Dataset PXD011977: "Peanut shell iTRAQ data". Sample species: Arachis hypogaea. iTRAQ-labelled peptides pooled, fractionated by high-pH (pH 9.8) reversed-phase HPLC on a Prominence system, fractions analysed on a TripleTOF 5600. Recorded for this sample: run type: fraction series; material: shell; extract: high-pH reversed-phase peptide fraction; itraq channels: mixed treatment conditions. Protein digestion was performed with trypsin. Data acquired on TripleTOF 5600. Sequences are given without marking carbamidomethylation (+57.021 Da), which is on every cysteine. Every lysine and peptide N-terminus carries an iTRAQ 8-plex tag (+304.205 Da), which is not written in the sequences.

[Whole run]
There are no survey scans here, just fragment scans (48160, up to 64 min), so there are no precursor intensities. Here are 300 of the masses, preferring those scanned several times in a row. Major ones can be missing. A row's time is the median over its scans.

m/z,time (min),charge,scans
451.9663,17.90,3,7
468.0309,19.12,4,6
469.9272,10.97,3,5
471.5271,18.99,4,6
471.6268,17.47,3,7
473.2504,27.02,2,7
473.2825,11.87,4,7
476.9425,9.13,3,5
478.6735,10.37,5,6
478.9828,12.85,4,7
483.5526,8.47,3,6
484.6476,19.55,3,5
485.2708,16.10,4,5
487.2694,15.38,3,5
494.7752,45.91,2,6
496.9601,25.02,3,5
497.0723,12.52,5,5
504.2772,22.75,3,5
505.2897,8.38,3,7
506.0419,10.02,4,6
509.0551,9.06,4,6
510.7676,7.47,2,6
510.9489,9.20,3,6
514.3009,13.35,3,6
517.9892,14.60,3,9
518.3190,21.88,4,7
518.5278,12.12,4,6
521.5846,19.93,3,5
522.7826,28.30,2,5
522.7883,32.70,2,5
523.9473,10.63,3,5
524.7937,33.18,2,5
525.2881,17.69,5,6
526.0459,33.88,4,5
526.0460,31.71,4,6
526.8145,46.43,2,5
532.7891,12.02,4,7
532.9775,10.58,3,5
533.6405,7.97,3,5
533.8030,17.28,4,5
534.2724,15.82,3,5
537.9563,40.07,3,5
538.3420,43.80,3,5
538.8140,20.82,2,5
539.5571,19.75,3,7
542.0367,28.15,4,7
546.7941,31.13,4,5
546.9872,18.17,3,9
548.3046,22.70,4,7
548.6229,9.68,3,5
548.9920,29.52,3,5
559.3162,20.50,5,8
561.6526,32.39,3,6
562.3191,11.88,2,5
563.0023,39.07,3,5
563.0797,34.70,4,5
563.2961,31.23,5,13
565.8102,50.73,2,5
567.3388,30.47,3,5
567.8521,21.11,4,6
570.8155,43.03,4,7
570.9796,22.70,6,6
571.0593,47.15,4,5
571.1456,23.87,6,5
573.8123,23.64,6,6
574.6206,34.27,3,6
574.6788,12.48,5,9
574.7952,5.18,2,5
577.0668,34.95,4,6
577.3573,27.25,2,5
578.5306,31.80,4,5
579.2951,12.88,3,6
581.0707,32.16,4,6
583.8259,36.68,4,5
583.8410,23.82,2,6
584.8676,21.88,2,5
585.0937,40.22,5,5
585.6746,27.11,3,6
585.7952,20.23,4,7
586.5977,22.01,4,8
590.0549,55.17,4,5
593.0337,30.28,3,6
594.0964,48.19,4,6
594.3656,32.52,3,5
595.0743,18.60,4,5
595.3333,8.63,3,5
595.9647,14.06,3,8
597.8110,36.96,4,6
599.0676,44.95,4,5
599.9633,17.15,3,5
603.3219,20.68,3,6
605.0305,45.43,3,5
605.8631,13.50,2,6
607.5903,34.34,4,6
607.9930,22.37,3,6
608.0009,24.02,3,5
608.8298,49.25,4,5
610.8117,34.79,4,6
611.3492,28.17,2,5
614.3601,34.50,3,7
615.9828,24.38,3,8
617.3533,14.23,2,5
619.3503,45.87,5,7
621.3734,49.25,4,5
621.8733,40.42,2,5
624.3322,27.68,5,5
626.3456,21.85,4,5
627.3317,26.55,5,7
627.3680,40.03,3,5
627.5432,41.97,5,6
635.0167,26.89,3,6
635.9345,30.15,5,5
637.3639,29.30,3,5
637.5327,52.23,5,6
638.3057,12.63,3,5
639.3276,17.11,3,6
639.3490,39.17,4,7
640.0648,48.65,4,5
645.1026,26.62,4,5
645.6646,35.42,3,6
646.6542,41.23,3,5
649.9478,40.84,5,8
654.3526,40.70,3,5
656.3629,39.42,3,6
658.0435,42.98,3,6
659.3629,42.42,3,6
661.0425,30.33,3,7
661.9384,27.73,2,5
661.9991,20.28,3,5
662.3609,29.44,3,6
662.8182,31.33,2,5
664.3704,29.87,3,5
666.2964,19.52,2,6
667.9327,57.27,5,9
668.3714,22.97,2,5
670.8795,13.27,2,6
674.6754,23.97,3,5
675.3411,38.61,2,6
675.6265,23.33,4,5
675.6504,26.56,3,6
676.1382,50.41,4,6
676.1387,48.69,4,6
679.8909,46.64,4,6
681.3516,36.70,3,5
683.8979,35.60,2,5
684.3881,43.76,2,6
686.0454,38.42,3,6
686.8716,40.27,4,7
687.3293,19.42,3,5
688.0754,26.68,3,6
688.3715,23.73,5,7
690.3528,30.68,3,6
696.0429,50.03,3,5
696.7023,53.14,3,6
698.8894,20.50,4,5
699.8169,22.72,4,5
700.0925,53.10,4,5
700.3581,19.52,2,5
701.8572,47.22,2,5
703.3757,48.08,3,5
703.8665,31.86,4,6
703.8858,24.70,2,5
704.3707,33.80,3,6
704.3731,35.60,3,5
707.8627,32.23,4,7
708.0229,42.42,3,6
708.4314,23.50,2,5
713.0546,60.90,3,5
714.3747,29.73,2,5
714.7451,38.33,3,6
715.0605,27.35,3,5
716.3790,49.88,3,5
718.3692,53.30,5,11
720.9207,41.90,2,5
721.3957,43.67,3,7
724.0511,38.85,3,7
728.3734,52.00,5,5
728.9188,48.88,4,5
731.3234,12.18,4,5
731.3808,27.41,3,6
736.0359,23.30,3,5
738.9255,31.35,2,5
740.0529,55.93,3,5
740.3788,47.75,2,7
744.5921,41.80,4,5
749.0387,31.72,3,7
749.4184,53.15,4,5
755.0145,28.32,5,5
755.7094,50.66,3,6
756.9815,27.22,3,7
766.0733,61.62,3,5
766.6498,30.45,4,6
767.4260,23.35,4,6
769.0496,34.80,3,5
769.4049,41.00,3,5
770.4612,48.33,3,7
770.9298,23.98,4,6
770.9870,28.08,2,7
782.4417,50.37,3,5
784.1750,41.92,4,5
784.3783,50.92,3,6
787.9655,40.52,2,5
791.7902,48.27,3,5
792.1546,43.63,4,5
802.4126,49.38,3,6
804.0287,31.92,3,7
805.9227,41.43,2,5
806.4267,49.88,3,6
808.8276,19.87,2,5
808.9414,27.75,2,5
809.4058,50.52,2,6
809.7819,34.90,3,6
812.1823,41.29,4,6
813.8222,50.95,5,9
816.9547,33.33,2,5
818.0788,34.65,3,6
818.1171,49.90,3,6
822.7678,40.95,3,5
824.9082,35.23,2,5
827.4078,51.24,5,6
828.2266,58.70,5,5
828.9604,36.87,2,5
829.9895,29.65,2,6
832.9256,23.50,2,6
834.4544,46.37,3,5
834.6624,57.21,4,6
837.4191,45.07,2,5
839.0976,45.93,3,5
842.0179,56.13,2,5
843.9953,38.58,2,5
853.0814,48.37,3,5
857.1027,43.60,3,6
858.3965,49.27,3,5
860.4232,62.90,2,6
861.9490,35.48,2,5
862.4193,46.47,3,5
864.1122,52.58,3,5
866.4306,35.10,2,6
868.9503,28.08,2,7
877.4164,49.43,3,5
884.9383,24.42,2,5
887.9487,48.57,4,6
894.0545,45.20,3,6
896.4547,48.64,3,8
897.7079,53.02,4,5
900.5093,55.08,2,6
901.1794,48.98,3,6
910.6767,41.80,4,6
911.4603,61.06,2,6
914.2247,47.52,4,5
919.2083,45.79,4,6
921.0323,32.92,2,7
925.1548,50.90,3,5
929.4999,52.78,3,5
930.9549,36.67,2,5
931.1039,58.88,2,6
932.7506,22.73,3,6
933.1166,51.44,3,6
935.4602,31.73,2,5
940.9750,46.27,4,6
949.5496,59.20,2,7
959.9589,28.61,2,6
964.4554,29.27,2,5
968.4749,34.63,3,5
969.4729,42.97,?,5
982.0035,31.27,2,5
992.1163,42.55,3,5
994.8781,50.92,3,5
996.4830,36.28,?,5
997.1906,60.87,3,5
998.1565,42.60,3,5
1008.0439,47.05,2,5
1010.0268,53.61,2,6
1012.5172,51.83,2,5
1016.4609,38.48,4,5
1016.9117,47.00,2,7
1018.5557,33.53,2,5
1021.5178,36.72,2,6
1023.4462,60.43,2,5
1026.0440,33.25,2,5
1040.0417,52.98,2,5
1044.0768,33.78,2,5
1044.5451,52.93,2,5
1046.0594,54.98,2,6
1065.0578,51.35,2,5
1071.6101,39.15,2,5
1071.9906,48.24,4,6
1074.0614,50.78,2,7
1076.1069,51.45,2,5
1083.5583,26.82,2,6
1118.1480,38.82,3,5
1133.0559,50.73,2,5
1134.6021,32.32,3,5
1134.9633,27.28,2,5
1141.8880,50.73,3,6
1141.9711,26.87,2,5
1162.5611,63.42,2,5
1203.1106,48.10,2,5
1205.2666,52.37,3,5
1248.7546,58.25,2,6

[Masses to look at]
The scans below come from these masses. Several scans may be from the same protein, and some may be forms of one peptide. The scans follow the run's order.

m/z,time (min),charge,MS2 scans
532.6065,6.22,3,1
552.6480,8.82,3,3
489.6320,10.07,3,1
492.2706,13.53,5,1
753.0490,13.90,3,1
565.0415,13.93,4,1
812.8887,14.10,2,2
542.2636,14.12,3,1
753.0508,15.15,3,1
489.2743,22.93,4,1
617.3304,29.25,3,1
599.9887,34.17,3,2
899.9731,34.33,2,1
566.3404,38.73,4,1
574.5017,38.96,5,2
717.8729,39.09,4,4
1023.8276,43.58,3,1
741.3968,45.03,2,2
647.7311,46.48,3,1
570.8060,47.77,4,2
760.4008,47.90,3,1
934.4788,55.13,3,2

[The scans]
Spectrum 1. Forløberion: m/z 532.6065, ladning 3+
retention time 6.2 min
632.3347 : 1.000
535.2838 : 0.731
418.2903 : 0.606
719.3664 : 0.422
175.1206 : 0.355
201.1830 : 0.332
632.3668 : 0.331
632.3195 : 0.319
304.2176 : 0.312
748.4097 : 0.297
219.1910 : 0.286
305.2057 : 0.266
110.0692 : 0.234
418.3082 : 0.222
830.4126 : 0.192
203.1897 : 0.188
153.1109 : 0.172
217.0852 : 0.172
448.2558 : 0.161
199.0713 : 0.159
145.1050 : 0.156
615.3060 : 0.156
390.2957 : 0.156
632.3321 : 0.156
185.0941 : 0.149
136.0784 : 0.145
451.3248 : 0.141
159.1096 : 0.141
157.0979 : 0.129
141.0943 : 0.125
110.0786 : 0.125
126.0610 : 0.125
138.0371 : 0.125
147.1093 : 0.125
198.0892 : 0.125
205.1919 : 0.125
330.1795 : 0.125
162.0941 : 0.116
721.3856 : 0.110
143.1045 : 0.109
Identified fragments: y(1) +R = 175.1206, y(4) +TAT = 448.2558, y(5) +S = 535.2838, y(6) +P = 632.3347, y(7) +S = 719.3664, b(1) +L = 418.2903, b(4) +NTD = 748.4097, y(3)-17 = 330.1795, y(6)-17 = 615.3060, y(8)-18 = 830.4126, a(1) = 390.2957
Candidate peptides:
1. LNTDESPSTATR [99%]
From: Thioredoxin domain-containing protein (Ahy_B08g092660, A0A444Y4E5)

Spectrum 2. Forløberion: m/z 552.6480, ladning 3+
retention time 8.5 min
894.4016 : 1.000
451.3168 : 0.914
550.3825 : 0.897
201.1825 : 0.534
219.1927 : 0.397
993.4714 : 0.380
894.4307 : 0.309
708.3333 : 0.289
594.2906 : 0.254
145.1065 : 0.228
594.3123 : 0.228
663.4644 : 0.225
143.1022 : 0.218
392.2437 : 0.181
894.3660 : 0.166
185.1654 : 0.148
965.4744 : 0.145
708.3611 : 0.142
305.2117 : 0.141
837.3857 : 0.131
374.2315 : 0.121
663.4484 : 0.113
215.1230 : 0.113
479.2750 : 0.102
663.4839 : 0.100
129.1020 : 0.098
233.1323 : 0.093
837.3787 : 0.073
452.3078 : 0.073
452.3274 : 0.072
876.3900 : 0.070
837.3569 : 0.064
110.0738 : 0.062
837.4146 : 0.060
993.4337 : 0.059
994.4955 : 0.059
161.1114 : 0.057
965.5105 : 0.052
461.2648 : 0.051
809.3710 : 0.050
Identified fragments: y(1) +K = 451.3168, y(2) +V = 550.3825, y(3) +I = 663.4644, b(1) +S = 392.2437, b(2) +S = 479.2750, b(3) +D = 594.3123, b(4) +N = 708.3333, b(5) +E = 837.3857, b(6) +G = 894.4016, b(7) +V = 993.4714, b(2)-18 = 461.2648, b(6)-18 = 876.3900, a(7) = 965.4744, tag ion = 305.2117
Candidate peptides:
1. SSDNEGVIVK [99%]
From: Allergen Ara h 1, clone P17 (P43237)

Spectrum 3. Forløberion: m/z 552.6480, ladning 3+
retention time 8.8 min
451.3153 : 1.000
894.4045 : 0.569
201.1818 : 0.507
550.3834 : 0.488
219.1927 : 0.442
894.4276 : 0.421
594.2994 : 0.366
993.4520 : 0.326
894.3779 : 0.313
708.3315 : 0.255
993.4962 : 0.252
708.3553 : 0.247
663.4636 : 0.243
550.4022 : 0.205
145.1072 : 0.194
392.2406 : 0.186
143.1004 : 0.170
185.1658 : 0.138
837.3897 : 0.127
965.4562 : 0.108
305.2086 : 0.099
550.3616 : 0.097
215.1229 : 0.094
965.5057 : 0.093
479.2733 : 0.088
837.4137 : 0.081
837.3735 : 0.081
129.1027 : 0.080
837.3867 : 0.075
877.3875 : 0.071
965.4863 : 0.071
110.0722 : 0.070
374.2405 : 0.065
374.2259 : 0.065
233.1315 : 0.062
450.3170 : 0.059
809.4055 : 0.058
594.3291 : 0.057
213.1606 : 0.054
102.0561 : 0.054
Same precursor as scan 2 and at about the same time. Recurring here: scan 2's b(2), b(3), b(4), b(5), b(6), y(1), y(2) and y(3).
Identified fragments: y(1) +K = 451.3153, y(2) +V = 550.3834, y(3) +I = 663.4636, b(1) +S = 392.2406, b(2) +S = 479.2733, b(3) +D = 594.2994, b(4) +N = 708.3315, b(5) +E = 837.3897, b(6) +G = 894.4045, b(6)-17 = 877.3875, int VI = 213.1606, tag ion = 305.2086
Candidate peptides:
1. SSDNEGVIVK [99%]
From: Allergen Ara h 1, clone P17 (P43237)

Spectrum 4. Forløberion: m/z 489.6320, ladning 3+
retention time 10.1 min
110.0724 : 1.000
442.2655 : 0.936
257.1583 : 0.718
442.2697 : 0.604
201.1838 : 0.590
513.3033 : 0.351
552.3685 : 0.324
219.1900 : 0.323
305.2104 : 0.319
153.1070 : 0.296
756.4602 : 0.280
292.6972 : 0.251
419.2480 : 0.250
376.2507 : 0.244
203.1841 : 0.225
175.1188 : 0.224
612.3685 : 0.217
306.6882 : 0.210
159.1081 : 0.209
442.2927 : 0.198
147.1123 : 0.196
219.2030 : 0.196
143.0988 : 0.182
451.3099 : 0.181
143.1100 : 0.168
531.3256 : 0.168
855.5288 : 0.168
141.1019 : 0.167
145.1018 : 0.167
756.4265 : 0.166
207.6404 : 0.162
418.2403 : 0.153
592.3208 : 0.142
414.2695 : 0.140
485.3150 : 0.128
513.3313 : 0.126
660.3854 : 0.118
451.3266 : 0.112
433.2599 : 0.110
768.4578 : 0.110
Identified fragments: y(1) +K = 451.3099, y(2) +T = 552.3685, y(4) +GF = 756.4602, y(5) +V = 855.5288, b(1) +H = 442.2697, b(2) +A = 513.3033, b(2)^2 = 257.1583, b(3) +V = 612.3685, b(3)^2 = 306.6882, b(5) +VG = 768.4578, a(1) = 414.2695, a(2) = 485.3150, immonium H = 110.0724, tag ion = 305.2104
Candidate peptides:
1. HAVVGFTK [99%]
From: Secoisolariciresinol dehydrogenase (Ahy_A08g040601, A0A445BZQ3)

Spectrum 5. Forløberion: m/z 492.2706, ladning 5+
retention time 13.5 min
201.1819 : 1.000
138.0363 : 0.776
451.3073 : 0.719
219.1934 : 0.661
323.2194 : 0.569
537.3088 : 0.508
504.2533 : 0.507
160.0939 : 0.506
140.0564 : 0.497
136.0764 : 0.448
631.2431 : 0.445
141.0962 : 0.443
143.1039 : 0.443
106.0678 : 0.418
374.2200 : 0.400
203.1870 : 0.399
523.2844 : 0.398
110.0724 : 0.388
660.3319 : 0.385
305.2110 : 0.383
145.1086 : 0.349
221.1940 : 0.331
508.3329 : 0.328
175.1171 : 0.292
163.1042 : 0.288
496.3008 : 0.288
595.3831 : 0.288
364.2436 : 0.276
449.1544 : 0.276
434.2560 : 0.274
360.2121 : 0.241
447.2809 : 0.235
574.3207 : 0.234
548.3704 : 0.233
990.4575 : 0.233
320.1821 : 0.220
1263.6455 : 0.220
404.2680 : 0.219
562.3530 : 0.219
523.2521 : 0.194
Identified fragments: no ion series assigned
Candidate peptides: no reliable match

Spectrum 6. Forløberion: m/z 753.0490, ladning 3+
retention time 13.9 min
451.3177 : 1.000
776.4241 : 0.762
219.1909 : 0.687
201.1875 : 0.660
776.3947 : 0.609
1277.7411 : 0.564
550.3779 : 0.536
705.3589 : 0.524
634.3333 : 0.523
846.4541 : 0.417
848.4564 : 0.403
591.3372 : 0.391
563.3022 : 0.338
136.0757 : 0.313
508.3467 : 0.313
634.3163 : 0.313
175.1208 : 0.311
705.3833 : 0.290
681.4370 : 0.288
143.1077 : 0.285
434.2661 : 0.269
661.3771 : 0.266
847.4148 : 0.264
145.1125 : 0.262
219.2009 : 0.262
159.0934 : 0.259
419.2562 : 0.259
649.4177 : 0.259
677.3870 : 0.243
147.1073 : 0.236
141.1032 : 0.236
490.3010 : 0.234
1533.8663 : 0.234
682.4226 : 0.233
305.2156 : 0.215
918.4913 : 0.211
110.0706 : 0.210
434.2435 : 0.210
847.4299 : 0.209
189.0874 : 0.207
Identified fragments: y(1) +K = 451.3177, y(2) +V = 550.3779, y(3) +M = 681.4370, y(5)^2 +SV = 434.2661, b(2) +EE = 563.3022, b(3) +A = 634.3333, b(4) +A = 705.3833, b(5) +A = 776.3947, b(6) +A = 847.4299, b(7) +A = 918.4913
Candidate peptides:
1. EEAAAAAQDGN(+0.98)GSVMVK [80%]
2. EEAAAAAQDGNGSVMVK isolated at M+1 [5%]
From: DNA gyrase subunit A, chloroplastic/mitochondrial (Ahy_A10g047099, A0A445B1K5)

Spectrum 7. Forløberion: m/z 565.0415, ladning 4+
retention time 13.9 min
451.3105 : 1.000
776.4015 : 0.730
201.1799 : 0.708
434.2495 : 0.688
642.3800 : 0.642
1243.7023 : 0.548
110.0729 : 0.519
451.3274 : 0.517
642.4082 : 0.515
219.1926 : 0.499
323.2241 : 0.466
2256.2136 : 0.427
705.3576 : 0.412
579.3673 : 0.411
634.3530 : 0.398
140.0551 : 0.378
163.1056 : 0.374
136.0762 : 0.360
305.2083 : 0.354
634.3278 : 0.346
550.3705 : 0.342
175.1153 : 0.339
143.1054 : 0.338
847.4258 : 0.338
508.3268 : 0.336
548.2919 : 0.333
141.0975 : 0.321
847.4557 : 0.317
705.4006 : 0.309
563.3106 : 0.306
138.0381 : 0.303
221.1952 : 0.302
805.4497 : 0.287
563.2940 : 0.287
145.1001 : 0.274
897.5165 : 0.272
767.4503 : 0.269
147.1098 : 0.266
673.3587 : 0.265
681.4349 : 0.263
Identified fragments: y(1) +K = 451.3105, y(2) +V = 550.3705, y(3) +M = 681.4349, b(1) +E = 434.2495, b(2) +E = 563.2940, b(3) +A = 634.3278, b(4) +A = 705.3576, b(5) +A = 776.4015, b(6) +A = 847.4557, tag ion = 305.2083
Candidate peptides:
1. EEAAAAAQDGN(+0.98)GSVMVK [50%]
2. EEAAAAAQDGNGSVMVK isolated at M+1 [40%]
From: DNA gyrase subunit A, chloroplastic/mitochondrial (Ahy_A10g047099, A0A445B1K5)

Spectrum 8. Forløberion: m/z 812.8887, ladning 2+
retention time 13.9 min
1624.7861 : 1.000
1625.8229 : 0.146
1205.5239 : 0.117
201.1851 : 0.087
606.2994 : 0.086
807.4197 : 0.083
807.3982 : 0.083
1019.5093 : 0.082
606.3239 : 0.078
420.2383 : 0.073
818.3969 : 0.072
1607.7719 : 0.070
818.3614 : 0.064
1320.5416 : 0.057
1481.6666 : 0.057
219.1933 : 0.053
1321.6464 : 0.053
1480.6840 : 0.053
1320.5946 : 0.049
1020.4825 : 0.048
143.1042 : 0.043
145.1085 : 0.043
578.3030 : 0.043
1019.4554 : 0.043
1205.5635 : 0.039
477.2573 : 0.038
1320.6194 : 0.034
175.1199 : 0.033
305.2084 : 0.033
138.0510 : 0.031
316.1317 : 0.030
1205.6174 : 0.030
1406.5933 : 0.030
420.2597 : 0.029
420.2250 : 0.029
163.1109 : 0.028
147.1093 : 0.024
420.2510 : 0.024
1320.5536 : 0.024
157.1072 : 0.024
Identified fragments: y(1) +R = 175.1199, y(7) = 807.4197, y(9) +PD = 1019.5093, y(11) +GE = 1205.5635, b(1) +D = 420.2383, b(2) +G = 477.2573, b(3) +E = 606.2994, b(5) +PD = 818.3969, a(3) = 578.3030
Candidate peptides:
1. DGEPDLSNNFGR [90%]
From: Allergen Ara h 1, clone P17 (P43237)

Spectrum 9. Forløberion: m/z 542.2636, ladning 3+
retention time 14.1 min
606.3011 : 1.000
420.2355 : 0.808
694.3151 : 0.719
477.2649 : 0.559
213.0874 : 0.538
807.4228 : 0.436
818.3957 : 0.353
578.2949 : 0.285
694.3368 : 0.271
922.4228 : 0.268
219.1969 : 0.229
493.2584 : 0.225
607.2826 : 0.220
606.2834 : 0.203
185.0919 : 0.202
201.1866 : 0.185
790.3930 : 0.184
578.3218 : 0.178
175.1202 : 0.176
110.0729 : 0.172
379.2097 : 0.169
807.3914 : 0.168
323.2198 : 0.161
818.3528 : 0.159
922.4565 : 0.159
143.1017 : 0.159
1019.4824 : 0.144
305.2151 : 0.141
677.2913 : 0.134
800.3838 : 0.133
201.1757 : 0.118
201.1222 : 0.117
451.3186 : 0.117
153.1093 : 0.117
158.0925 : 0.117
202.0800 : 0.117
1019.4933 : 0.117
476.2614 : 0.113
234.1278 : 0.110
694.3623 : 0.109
Same neutral mass as scan 8, at another charge and at about the same time. Shared peaks include scan 8's b(1), b(2), b(3), b(5), y(1), y(7) and y(9).
Identified fragments: y(1) +R = 175.1202, y(3) +FG = 379.2097, y(4) +N = 493.2584, y(5) +N = 607.2826, y(6) +S = 694.3368, y(7) +L = 807.4228, y(8) +D = 922.4228, y(9) +P = 1019.4933, b(1) +D = 420.2355, b(2) +G = 477.2649, b(3) +E = 606.3011, b(5) +PD = 818.3957, y(1)-17 = 158.0925, y(6)-17 = 677.2913, y(7)-17 = 790.3930, b(5)-18 = 800.3838, int PD-28 = 185.0919, int LS = 201.1222, int PD = 213.0874, tag ion = 305.2151
Candidate peptides:
1. DGEPDLSNNFGR [99%]
From: Allergen Ara h 1, clone P17 (P43237)

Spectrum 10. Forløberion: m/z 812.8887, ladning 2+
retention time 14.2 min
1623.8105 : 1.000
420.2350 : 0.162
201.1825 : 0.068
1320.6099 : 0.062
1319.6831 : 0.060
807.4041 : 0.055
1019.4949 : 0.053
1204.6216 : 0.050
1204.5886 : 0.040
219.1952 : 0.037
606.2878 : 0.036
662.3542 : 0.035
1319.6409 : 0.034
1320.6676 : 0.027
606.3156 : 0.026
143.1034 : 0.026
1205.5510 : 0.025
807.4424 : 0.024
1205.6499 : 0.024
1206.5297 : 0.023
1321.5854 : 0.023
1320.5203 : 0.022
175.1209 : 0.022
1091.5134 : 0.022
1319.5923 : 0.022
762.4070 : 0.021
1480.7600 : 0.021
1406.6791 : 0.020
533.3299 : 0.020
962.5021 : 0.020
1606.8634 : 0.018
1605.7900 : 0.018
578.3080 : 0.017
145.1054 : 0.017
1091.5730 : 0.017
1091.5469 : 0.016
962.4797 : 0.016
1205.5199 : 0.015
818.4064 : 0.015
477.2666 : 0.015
The same precursor as scan 8 and at about the same time. Recurring here: that scan's b(1), b(2), y(1), y(7), y(9) and y(11).
Identified fragments: y(1) +R = 175.1209, y(7) = 807.4041, y(9) +PD = 1019.4949, y(11) +GE = 1205.5510, b(1) +D = 420.2350, b(2) +G = 477.2666, b(3) +E = 606.3156, a(3) = 578.3080
Candidate peptides:
1. DGEPDLSNNFGR [90%]
From: Allergen Ara h 1, clone P17 (P43237)

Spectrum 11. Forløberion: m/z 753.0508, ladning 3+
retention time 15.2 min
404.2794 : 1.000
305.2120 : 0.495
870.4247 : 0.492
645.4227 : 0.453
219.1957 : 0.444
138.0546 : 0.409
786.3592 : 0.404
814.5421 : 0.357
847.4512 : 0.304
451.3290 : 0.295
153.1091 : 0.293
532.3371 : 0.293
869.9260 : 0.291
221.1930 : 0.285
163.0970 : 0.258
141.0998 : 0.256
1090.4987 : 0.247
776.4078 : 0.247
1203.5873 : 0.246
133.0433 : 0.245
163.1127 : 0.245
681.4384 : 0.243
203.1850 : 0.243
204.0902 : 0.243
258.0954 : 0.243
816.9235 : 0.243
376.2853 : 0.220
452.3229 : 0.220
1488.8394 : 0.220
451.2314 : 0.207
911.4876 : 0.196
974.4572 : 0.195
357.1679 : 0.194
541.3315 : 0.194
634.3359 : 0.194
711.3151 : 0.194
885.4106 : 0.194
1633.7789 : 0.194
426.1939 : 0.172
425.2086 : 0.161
Identified fragments: y(3) +MVK = 681.4384, b(3) +EEA = 634.3359, b(5) +AA = 776.4078, b(6) +A = 847.4512, tag ion = 305.2120
Candidate peptides:
1. EEAAAAAQDGN(+0.98)GSVMVK [40%]
2. EEAAAAAQDGNGSVMVK isolated at M+1 [5%]
From: DNA gyrase subunit A, chloroplastic/mitochondrial (Ahy_A10g047099, A0A445B1K5), if the peptide is right

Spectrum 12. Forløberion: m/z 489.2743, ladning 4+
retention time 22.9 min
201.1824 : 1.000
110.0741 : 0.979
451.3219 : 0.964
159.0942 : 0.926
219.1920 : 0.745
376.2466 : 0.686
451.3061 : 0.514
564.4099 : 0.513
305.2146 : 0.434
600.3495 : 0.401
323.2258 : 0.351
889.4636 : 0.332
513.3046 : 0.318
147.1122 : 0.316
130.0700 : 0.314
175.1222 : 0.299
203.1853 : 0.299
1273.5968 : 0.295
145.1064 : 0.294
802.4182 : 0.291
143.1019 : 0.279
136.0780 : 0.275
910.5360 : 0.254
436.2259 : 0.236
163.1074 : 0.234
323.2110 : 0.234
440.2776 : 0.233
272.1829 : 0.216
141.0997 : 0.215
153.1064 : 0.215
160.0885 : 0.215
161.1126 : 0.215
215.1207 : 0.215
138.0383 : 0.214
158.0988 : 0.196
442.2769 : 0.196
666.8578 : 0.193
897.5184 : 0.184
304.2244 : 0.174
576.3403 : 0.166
Identified fragments: y(1) +K = 451.3219, y(2) +L = 564.4099, y(5)^2 +DTV = 440.2776, b(1) +A = 376.2466, b(2) +H = 513.3046, b(3) +S = 600.3495, b(5) +MA = 802.4182, b(6) +S = 889.4636, b(6)-18^2 = 436.2259, b(9)-18 = 1273.5968, immonium H = 110.0741, immonium W = 159.0942, tag ion = 305.2146
Candidate peptides:
1. AHSMASWDTVLK [90%]
From: CG-1 domain-containing protein (Ahy_A10g050816, A0A445BAK6)

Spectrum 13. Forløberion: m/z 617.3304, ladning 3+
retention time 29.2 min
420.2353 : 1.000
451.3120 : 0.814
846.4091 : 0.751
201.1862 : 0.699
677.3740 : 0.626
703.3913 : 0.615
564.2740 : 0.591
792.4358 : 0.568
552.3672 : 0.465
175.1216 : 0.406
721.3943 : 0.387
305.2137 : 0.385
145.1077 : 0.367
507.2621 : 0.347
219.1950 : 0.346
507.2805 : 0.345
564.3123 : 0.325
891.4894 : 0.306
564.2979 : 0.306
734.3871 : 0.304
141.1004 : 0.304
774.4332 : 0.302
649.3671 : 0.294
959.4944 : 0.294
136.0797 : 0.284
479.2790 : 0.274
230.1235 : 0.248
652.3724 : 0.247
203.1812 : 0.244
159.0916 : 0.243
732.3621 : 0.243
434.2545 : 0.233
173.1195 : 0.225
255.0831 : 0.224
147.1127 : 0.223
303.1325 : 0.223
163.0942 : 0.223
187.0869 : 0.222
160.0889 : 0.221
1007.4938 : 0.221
Identified fragments: y(1) +R = 175.1216, y(7) = 732.3621, y(8) +N = 846.4091, y(9) +I = 959.4944, b(1) +D = 420.2353, b(2) +S = 507.2805, b(4) +LT = 721.3943, b(5) +A = 792.4358, b(4)-18 = 703.3913, b(5)-18 = 774.4332, a(2) = 479.2790, tag ion = 305.2137
Candidate peptides:
1. DSLTAVINATQAADR [99%]
From: CG-1 domain-containing protein (Ahy_A10g050816, A0A445BAK6)

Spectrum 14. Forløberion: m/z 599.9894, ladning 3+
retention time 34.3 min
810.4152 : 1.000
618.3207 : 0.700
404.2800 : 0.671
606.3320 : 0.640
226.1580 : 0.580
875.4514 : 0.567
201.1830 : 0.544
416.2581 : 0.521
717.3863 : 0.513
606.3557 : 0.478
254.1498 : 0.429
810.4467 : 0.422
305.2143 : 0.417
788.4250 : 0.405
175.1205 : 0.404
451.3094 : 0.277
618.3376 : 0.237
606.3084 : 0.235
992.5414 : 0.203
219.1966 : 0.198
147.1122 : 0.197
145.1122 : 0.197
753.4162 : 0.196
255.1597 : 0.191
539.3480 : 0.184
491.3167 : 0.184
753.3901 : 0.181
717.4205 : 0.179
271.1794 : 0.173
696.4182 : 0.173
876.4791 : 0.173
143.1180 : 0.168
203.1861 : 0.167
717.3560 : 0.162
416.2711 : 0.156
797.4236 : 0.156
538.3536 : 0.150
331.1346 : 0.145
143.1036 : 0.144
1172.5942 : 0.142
Identified fragments: y(1) +R = 175.1205, y(3) +QI = 416.2581, y(5) +SD = 618.3207, y(6) +V = 717.3863, y(7) +A = 788.4250, y(8) +S = 875.4514, b(1) +V = 404.2800, b(2) +S = 491.3167, b(3) +D = 606.3320, b(4) +F = 753.4162, b(5) +G = 810.4152, y(2)-17 = 271.1794, b(7)-18 = 992.5414, tag ion = 305.2143
Candidate peptides:
1. VSDFGLSAVSDQIR [99%]
From: non-specific serine/threonine protein kinase (Ahy_B10g100620, A0A444WX59)

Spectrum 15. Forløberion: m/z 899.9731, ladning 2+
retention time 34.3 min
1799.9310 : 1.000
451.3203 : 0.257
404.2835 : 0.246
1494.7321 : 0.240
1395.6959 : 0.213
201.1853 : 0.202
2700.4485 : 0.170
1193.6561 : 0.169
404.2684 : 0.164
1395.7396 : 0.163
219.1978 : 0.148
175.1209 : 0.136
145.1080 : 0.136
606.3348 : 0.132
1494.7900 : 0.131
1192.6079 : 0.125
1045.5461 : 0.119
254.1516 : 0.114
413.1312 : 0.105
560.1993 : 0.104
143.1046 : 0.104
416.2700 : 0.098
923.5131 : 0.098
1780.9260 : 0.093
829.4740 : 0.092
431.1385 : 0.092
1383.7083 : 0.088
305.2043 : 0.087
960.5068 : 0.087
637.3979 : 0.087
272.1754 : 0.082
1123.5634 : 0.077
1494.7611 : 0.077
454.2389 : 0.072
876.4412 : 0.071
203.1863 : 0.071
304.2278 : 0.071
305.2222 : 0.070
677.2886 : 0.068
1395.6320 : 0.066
Against scan 14, the neutral mass is about 0.99 Da heavier. Recurring here: scan 14's b(1), b(3) and y(1). Moved by the same mass: scan 14's y(8) to 876.4412.
Identified fragments: y(1) +R = 175.1209, y(8) = 876.4412, y(13) = 1395.6959, b(1) +V = 404.2835, b(3) +SD = 606.3348, b(6) +FGL = 923.5131, b(12)-17 = 1494.7321
Candidate peptides:
1. VSDFGLSAVSDQ(+0.98)IR [60%]
2. VSDFGLSAVSDQIR isolated at M+1 [15%]
From: non-specific serine/threonine protein kinase (Ahy_B10g100620, A0A444WX59), if the peptide is right

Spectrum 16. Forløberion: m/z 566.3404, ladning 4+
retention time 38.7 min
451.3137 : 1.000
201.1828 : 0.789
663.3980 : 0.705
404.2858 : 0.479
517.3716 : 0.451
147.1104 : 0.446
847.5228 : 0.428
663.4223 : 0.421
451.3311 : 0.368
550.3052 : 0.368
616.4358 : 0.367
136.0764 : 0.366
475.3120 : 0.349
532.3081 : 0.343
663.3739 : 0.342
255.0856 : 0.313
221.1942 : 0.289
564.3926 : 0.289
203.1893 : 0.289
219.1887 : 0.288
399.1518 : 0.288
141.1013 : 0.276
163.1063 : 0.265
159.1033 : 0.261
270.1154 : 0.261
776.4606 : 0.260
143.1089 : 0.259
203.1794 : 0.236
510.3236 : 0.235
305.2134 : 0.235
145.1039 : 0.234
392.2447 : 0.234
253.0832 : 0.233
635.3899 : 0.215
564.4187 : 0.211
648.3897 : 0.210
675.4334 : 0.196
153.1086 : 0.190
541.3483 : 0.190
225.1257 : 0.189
Identified fragments: y(1) +K = 451.3137, y(2) +L = 564.3926, b(1) +S = 392.2447, b(3) +TG = 550.3052, b(4) +I = 663.3980, b(6) +IA = 847.5228, y(3)-18 = 675.4334, b(3)-18 = 532.3081, int PGDE = 399.1518, tag ion = 305.2134
Candidate peptides:
1. STGIIAIQLVPGDELK [90%]
From: DNA gyrase subunit A, chloroplastic/mitochondrial (Ahy_A10g047099, A0A445B1K5)

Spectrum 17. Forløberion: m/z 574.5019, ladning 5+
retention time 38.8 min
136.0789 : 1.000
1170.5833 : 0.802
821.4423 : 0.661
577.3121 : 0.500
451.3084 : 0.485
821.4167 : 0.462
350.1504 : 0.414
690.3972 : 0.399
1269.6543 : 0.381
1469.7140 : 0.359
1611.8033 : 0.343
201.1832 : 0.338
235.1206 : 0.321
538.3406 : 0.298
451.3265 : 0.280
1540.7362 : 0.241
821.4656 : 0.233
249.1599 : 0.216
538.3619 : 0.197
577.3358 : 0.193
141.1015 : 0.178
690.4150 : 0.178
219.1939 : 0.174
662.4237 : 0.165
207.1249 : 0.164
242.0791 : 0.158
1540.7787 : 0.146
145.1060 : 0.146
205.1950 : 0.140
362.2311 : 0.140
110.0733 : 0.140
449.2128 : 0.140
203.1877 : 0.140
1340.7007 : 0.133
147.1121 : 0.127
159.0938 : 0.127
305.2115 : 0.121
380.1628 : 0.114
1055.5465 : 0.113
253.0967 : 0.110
Identified fragments: y(1) +K = 451.3265, y(2) +S = 538.3406, b(1) +G = 362.2311, b(3) +TN = 577.3358, b(4) +L = 690.4150, b(5) +M = 821.4423, b(7) +PH = 1055.5465, b(8) +D = 1170.5833, b(9) +V = 1269.6543, b(10) +A = 1340.7007, b(11) +E = 1469.7140, b(12) +A = 1540.7787, b(13) +A = 1611.8033, int PHDV = 449.2128, immonium H = 110.0733, tag ion = 305.2115
Candidate peptides:
1. GTNLMPHDVAEAALYLGSDASK [99%]
From: Secoisolariciresinol dehydrogenase (Ahy_A08g040601, A0A445BZQ3)

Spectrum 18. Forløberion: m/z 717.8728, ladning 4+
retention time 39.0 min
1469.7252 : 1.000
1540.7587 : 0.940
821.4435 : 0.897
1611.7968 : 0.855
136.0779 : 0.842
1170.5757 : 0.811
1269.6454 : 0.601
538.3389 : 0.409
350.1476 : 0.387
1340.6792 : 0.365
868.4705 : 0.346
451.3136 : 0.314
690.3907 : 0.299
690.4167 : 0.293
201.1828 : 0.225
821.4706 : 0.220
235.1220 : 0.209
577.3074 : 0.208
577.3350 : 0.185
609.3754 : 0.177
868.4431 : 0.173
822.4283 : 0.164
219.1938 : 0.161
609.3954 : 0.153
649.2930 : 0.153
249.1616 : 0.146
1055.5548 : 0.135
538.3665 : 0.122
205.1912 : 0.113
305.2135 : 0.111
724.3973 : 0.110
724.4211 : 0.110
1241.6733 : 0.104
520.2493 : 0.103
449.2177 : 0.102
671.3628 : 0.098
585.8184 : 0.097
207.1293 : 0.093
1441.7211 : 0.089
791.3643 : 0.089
Same neutral mass as scan 17, in a different charge state and at about the same time. Recurring here: scan 17's b(7), b(8), b(9), b(10), b(11), b(12), b(13) and y(2).
Identified fragments: y(1) +K = 451.3136, y(2) +S = 538.3389, y(3) +A = 609.3954, y(4) +D = 724.4211, y(6) +GS = 868.4705, b(4) = 690.4167, b(5) +M = 821.4435, b(7) +PH = 1055.5548, b(8) +D = 1170.5757, b(9) +V = 1269.6454, b(10) +A = 1340.6792, b(11) +E = 1469.7252, b(12) +A = 1540.7587, b(13) +A = 1611.7968, int PHDVA = 520.2493, int PHDVAE = 649.2930, immonium Y = 136.0779
Candidate peptides:
1. GTNLMPHDVAEAALYLGSDASK [99%]
From: Secoisolariciresinol dehydrogenase (Ahy_A08g040601, A0A445BZQ3)

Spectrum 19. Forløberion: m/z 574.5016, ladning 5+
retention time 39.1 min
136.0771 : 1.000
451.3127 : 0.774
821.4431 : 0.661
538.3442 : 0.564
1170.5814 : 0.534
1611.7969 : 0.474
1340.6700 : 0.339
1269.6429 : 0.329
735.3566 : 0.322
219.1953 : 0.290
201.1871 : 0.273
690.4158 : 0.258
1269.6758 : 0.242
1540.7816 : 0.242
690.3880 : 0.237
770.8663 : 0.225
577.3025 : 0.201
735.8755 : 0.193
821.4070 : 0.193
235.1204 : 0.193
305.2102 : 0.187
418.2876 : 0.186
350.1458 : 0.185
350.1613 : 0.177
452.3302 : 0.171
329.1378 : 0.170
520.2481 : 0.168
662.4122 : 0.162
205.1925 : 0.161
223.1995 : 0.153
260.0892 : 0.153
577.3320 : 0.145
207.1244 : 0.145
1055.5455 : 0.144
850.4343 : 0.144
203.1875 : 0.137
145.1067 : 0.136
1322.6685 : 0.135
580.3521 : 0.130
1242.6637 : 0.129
The same precursor as scan 17 and at about the same time. The peaks in common include that scan's b(4), b(5), b(7), b(8), b(9), b(12), b(13) and y(2).
Identified fragments: y(1) +K = 451.3127, y(2) +S = 538.3442, b(3) +GTN = 577.3320, b(4) +L = 690.4158, b(5) +M = 821.4431, b(7) +PH = 1055.5455, b(8) +D = 1170.5814, b(9) +V = 1269.6429, b(10) +A = 1340.6700, b(11)^2 +E = 735.3566, b(12) +A = 1540.7816, b(13) +A = 1611.7969, y(6)-18 = 850.4343, b(10)-18 = 1322.6685, a(4) = 662.4122, int PHD = 350.1458, int PHDVA = 520.2481, immonium Y = 136.0771, tag ion = 305.2102
Candidate peptides:
1. GTNLMPHDVAEAALYLGSDASK [99%]
From: Secoisolariciresinol dehydrogenase (Ahy_A08g040601, A0A445BZQ3)

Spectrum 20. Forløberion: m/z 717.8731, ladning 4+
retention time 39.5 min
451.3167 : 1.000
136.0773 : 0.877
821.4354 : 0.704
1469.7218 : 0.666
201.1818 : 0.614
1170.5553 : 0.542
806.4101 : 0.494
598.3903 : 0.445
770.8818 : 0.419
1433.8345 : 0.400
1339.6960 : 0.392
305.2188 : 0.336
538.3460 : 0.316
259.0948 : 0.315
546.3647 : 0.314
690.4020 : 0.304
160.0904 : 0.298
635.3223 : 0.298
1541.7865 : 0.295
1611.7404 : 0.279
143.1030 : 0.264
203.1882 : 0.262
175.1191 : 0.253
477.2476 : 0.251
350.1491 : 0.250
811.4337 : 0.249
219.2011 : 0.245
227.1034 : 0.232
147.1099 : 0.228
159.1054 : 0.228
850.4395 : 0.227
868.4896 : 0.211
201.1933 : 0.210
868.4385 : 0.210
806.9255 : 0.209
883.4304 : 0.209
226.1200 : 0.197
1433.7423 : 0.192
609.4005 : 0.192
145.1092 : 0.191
Same precursor as scan 18. Shared peaks include that scan's b(4), b(5), b(8), b(11), y(1) and y(2).
Identified fragments: y(1) +K = 451.3167, y(2) +S = 538.3460, y(5) +SDA = 811.4337, b(4) = 690.4020, b(5) +M = 821.4354, b(8) +PHD = 1170.5553, b(9)^2 +V = 635.3223, b(11) +AE = 1469.7218, b(12)^2 +A = 770.8818, b(13)^2 +A = 806.4101, y(6)-18 = 850.4395, immonium Y = 136.0773
Candidate peptides:
1. GTNLMPHDVAEAALYLGSDASK [90%]
From: Secoisolariciresinol dehydrogenase (Ahy_A08g040601, A0A445BZQ3)

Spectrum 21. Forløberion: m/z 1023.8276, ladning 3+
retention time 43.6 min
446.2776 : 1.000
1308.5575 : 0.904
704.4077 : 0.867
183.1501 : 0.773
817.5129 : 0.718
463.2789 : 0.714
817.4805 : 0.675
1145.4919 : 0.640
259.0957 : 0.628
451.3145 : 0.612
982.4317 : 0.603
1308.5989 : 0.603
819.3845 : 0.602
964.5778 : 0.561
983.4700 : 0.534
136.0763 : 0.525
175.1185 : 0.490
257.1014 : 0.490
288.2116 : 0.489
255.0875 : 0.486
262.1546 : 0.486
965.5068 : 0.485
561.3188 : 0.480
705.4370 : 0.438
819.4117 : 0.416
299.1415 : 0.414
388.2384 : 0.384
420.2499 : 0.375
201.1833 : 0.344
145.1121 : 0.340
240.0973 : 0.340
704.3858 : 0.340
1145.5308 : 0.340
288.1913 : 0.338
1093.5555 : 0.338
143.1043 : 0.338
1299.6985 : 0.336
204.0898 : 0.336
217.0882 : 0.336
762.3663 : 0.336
Identified fragments: y(1) +R = 175.1185, y(2) +S = 262.1546, y(4) +AI = 446.2776, y(7) +SND = 762.3663, y(8) +G = 819.3845, y(10) +YY = 1145.5308, y(11) +Y = 1308.5989, b(2) +TG = 463.2789, b(5) +LQL = 817.5129, b(6) +F = 964.5778, immonium Y = 136.0763
Candidate peptides:
1. TGLQLFSEQQDPIYYYGSNDAISR [90%]
From: DUF674 family protein (Ahy_B02g060984, A0A445AJT4)

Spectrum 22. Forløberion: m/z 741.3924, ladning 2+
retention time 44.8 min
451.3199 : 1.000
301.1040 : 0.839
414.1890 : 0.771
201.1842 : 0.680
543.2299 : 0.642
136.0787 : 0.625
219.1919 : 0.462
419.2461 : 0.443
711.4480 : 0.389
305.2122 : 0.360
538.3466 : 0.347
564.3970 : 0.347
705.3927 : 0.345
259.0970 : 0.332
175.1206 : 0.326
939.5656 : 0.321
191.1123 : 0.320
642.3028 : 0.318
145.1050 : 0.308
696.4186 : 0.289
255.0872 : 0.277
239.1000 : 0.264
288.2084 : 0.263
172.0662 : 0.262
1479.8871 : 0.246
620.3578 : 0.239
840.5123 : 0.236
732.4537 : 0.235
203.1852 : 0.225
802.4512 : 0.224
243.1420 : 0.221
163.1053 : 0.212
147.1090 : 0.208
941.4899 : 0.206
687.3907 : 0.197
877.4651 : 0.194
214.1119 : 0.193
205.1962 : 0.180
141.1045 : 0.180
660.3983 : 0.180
Identified fragments: no ion series assigned
Candidate peptides: not identified

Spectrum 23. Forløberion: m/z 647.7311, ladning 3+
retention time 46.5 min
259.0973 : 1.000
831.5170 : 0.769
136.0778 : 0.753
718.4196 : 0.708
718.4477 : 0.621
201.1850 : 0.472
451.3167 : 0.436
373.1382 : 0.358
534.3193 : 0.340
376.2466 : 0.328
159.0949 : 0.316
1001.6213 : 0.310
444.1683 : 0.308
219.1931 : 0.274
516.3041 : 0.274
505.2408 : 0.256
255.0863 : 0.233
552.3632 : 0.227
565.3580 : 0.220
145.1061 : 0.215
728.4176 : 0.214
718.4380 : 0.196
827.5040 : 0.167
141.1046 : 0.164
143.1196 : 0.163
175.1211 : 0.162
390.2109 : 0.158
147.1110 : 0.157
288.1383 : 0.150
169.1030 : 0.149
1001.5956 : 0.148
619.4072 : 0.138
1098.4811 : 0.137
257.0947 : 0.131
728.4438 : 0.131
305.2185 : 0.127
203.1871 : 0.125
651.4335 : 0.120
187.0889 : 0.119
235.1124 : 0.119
Identified fragments: y(1) +K = 451.3167, y(2) +N = 565.3580, y(3) +Y = 728.4176, b(1) +A = 376.2466, b(3) +AS = 534.3193, b(5) +LA = 718.4380, b(6) +L = 831.5170, b(8) +LG = 1001.6213, b(3)-18 = 516.3041, immonium Y = 136.0778
Candidate peptides:
1. AASLALLGIVYNK [99%]
From: Aldehyde dehydrogenase 1 (Ahy_B05g074906, A0A444Z013)

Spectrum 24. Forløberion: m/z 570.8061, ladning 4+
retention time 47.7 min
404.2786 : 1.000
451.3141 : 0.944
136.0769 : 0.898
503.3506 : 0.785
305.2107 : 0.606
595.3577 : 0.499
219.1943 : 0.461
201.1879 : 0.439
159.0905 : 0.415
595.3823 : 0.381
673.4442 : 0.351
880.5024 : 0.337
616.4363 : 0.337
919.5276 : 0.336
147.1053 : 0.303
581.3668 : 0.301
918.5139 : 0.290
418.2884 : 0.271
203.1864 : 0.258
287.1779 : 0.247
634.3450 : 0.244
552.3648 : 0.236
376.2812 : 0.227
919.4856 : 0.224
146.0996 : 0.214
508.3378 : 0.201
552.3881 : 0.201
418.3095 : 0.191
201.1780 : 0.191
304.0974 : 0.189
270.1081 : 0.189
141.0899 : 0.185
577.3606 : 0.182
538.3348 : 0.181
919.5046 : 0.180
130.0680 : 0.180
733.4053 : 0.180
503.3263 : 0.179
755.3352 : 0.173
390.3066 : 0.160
Identified fragments: y(1) +K = 451.3141, y(2) +G = 508.3378, b(1) +I = 418.2884, b(2) +Y = 581.3668, b(5) +IEG = 880.5024, a(1) = 390.3066, immonium Y = 136.0769, immonium W = 159.0905, tag ion = 305.2107
Candidate peptides:
1. IYIEGSLWDGFADGK isolated at M+1 [45%]
From: Lysosomal beta A mannosidase (Ahy_B06g081053, A0A444YK12), if the peptide is right

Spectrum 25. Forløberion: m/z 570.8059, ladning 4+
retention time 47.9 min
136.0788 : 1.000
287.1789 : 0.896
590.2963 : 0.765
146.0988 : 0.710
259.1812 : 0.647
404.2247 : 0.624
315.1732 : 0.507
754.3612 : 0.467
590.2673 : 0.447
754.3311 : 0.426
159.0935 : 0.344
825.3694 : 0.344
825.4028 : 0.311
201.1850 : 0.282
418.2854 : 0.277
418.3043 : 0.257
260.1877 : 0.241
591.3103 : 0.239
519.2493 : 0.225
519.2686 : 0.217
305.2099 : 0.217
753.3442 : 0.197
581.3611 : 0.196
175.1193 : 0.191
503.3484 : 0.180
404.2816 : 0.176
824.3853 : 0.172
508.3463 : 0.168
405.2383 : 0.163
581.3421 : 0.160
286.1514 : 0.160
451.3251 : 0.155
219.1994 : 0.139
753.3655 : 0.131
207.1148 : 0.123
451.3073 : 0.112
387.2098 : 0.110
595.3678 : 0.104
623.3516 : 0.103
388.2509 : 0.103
Identified fragments: no ion series assigned
Candidate peptides: no peptide assigned

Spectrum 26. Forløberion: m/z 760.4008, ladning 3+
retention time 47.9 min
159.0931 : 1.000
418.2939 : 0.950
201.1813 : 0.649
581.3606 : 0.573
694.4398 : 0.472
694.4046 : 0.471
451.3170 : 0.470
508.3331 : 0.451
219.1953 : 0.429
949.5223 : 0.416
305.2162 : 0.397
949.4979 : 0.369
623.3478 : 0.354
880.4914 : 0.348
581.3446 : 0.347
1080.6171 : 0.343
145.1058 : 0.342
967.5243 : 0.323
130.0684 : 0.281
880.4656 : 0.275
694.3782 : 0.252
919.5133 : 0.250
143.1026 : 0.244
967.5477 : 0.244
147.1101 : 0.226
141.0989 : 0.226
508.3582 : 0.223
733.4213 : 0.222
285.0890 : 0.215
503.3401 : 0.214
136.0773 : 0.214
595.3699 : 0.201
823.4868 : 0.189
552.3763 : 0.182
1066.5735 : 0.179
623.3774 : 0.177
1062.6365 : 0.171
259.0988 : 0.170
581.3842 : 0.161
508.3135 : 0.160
Identified fragments: y(1) +K = 451.3170, y(2) +G = 508.3331, y(3) +D = 623.3774, y(4) +A = 694.4046, b(1) +I = 418.2939, b(2) +Y = 581.3606, b(3) +I = 694.4398, b(4) +E = 823.4868, b(5) +G = 880.4914, b(6) +S = 967.5477, b(7) +L = 1080.6171, b(6)-18 = 949.5223, immonium Y = 136.0773, immonium W = 159.0931
Candidate peptides:
1. IYIEGSLWDGFADGK [99%]
From: Lysosomal beta A mannosidase (Ahy_B06g081053, A0A444YK12)

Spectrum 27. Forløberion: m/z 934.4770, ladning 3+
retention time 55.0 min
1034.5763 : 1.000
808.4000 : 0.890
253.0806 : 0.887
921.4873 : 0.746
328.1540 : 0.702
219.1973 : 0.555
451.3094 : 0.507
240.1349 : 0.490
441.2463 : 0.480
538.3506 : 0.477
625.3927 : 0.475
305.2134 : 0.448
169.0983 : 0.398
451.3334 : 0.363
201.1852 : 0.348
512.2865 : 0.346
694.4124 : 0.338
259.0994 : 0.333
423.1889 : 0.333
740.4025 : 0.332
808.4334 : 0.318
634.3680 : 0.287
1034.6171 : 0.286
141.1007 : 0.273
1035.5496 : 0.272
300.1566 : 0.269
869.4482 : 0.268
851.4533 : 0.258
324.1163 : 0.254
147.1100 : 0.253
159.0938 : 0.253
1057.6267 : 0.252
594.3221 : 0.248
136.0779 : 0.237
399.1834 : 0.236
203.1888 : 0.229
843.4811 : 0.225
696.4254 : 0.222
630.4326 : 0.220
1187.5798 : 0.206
Identified fragments: y(1) +K = 451.3094, y(2) +S = 538.3506, y(3) +S = 625.3927, y(4) +N(+0.98) = 740.4025, y(5) +E = 869.4482, b(3) +MAS = 594.3221, b(5) +VD = 808.4334, b(6) +I = 921.4873, b(7) +I = 1034.5763, y(5)-18 = 851.4533, int PAA = 240.1349, immonium W = 159.0938, tag ion = 305.2134
Candidate peptides:
1. MASVDIIPAALWNDMEN(+0.98)SSK [80%]
From: DNA gyrase subunit A, chloroplastic/mitochondrial (Ahy_A10g047099, A0A445B1K5), if the peptide is right

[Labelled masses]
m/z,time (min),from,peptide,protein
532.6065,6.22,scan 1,LNTDESPSTATR,Thioredoxin domain-containing protein (A0A444Y4E5)
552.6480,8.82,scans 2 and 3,SSDNEGVIVK,"Allergen Ara h 1, clone P17 (P43237)"
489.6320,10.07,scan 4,HAVVGFTK,Secoisolariciresinol dehydrogenase (A0A445BZQ3)
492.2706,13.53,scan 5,unassigned,-
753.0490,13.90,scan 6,EEAAAAAQDGN(+0.98)GSVMVK (uncertain),"DNA gyrase subunit A, chloroplastic/mitochondrial (A0A445B1K5)"
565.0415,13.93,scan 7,EEAAAAAQDGN(+0.98)GSVMVK (uncertain),"DNA gyrase subunit A, chloroplastic/mitochondrial (A0A445B1K5)"
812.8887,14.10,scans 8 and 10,DGEPDLSNNFGR,"Allergen Ara h 1, clone P17 (P43237)"
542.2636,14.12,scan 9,DGEPDLSNNFGR,"Allergen Ara h 1, clone P17 (P43237)"
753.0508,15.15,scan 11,EEAAAAAQDGN(+0.98)GSVMVK (only a guess),"DNA gyrase subunit A, chloroplastic/mitochondrial (A0A445B1K5), if the peptide is right"
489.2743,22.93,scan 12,AHSMASWDTVLK,CG-1 domain-containing protein (A0A445BAK6)
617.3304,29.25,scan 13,DSLTAVINATQAADR,CG-1 domain-containing protein (A0A445BAK6)
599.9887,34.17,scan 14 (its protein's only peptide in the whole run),VSDFGLSAVSDQIR,non-specific serine/threonine protein kinase (A0A444WX59) (rests on one peptide)
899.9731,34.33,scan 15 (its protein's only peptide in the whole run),VSDFGLSAVSDQ(+0.98)IR (uncertain),"non-specific serine/threonine protein kinase (A0A444WX59), if the peptide is right (rests on one peptide)"
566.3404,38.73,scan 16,STGIIAIQLVPGDELK,"DNA gyrase subunit A, chloroplastic/mitochondrial (A0A445B1K5)"
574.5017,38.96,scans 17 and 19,GTNLMPHDVAEAALYLGSDASK,Secoisolariciresinol dehydrogenase (A0A445BZQ3)
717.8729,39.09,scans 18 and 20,GTNLMPHDVAEAALYLGSDASK,Secoisolariciresinol dehydrogenase (A0A445BZQ3)
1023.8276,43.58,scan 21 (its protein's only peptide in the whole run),TGLQLFSEQQDPIYYYGSNDAISR,DUF674 family protein (A0A445AJT4) (rests on one peptide)
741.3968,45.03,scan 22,unassigned,-
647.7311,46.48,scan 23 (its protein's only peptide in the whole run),AASLALLGIVYNK,Aldehyde dehydrogenase 1 (A0A444Z013) (rests on one peptide)
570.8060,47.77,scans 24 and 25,IYIEGSLWDGFADGK isolated at M+1 (only a guess),"Lysosomal beta A mannosidase (A0A444YK12), if the peptide is right"
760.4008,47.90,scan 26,IYIEGSLWDGFADGK,Lysosomal beta A mannosidase (A0A444YK12)
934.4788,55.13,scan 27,MASVDIIPAALWNDMEN(+0.98)SSK (uncertain),"DNA gyrase subunit A, chloroplastic/mitochondrial (A0A445B1K5), if the peptide is right"

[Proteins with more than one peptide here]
- Scans 2, 3, 8, 9 and 10: 2 peptides of Allergen Ara h 1, clone P17 (P43237). These scans cover residues 351-360 and 394-405 of its 614 residues.
- Scans 4, 17, 18, 19 and 20: 2 peptides of Secoisolariciresinol dehydrogenase (Ahy_A08g040601, A0A445BZQ3). These scans cover residues 169-176 and 223-244 of its 271 residues.
- Scans 6, 7 and 16: 2 peptides of DNA gyrase subunit A, chloroplastic/mitochondrial (Ahy_A10g047099, A0A445B1K5). These scans cover residues 77-93 and 730-745 of its 945 residues. Scans 11 and 27 may belong here too.
- Scans 12 and 13: 2 peptides of CG-1 domain-containing protein (Ahy_A10g050816, A0A445BAK6). These scans cover residues 282-293 and 861-875 of its 1099 residues.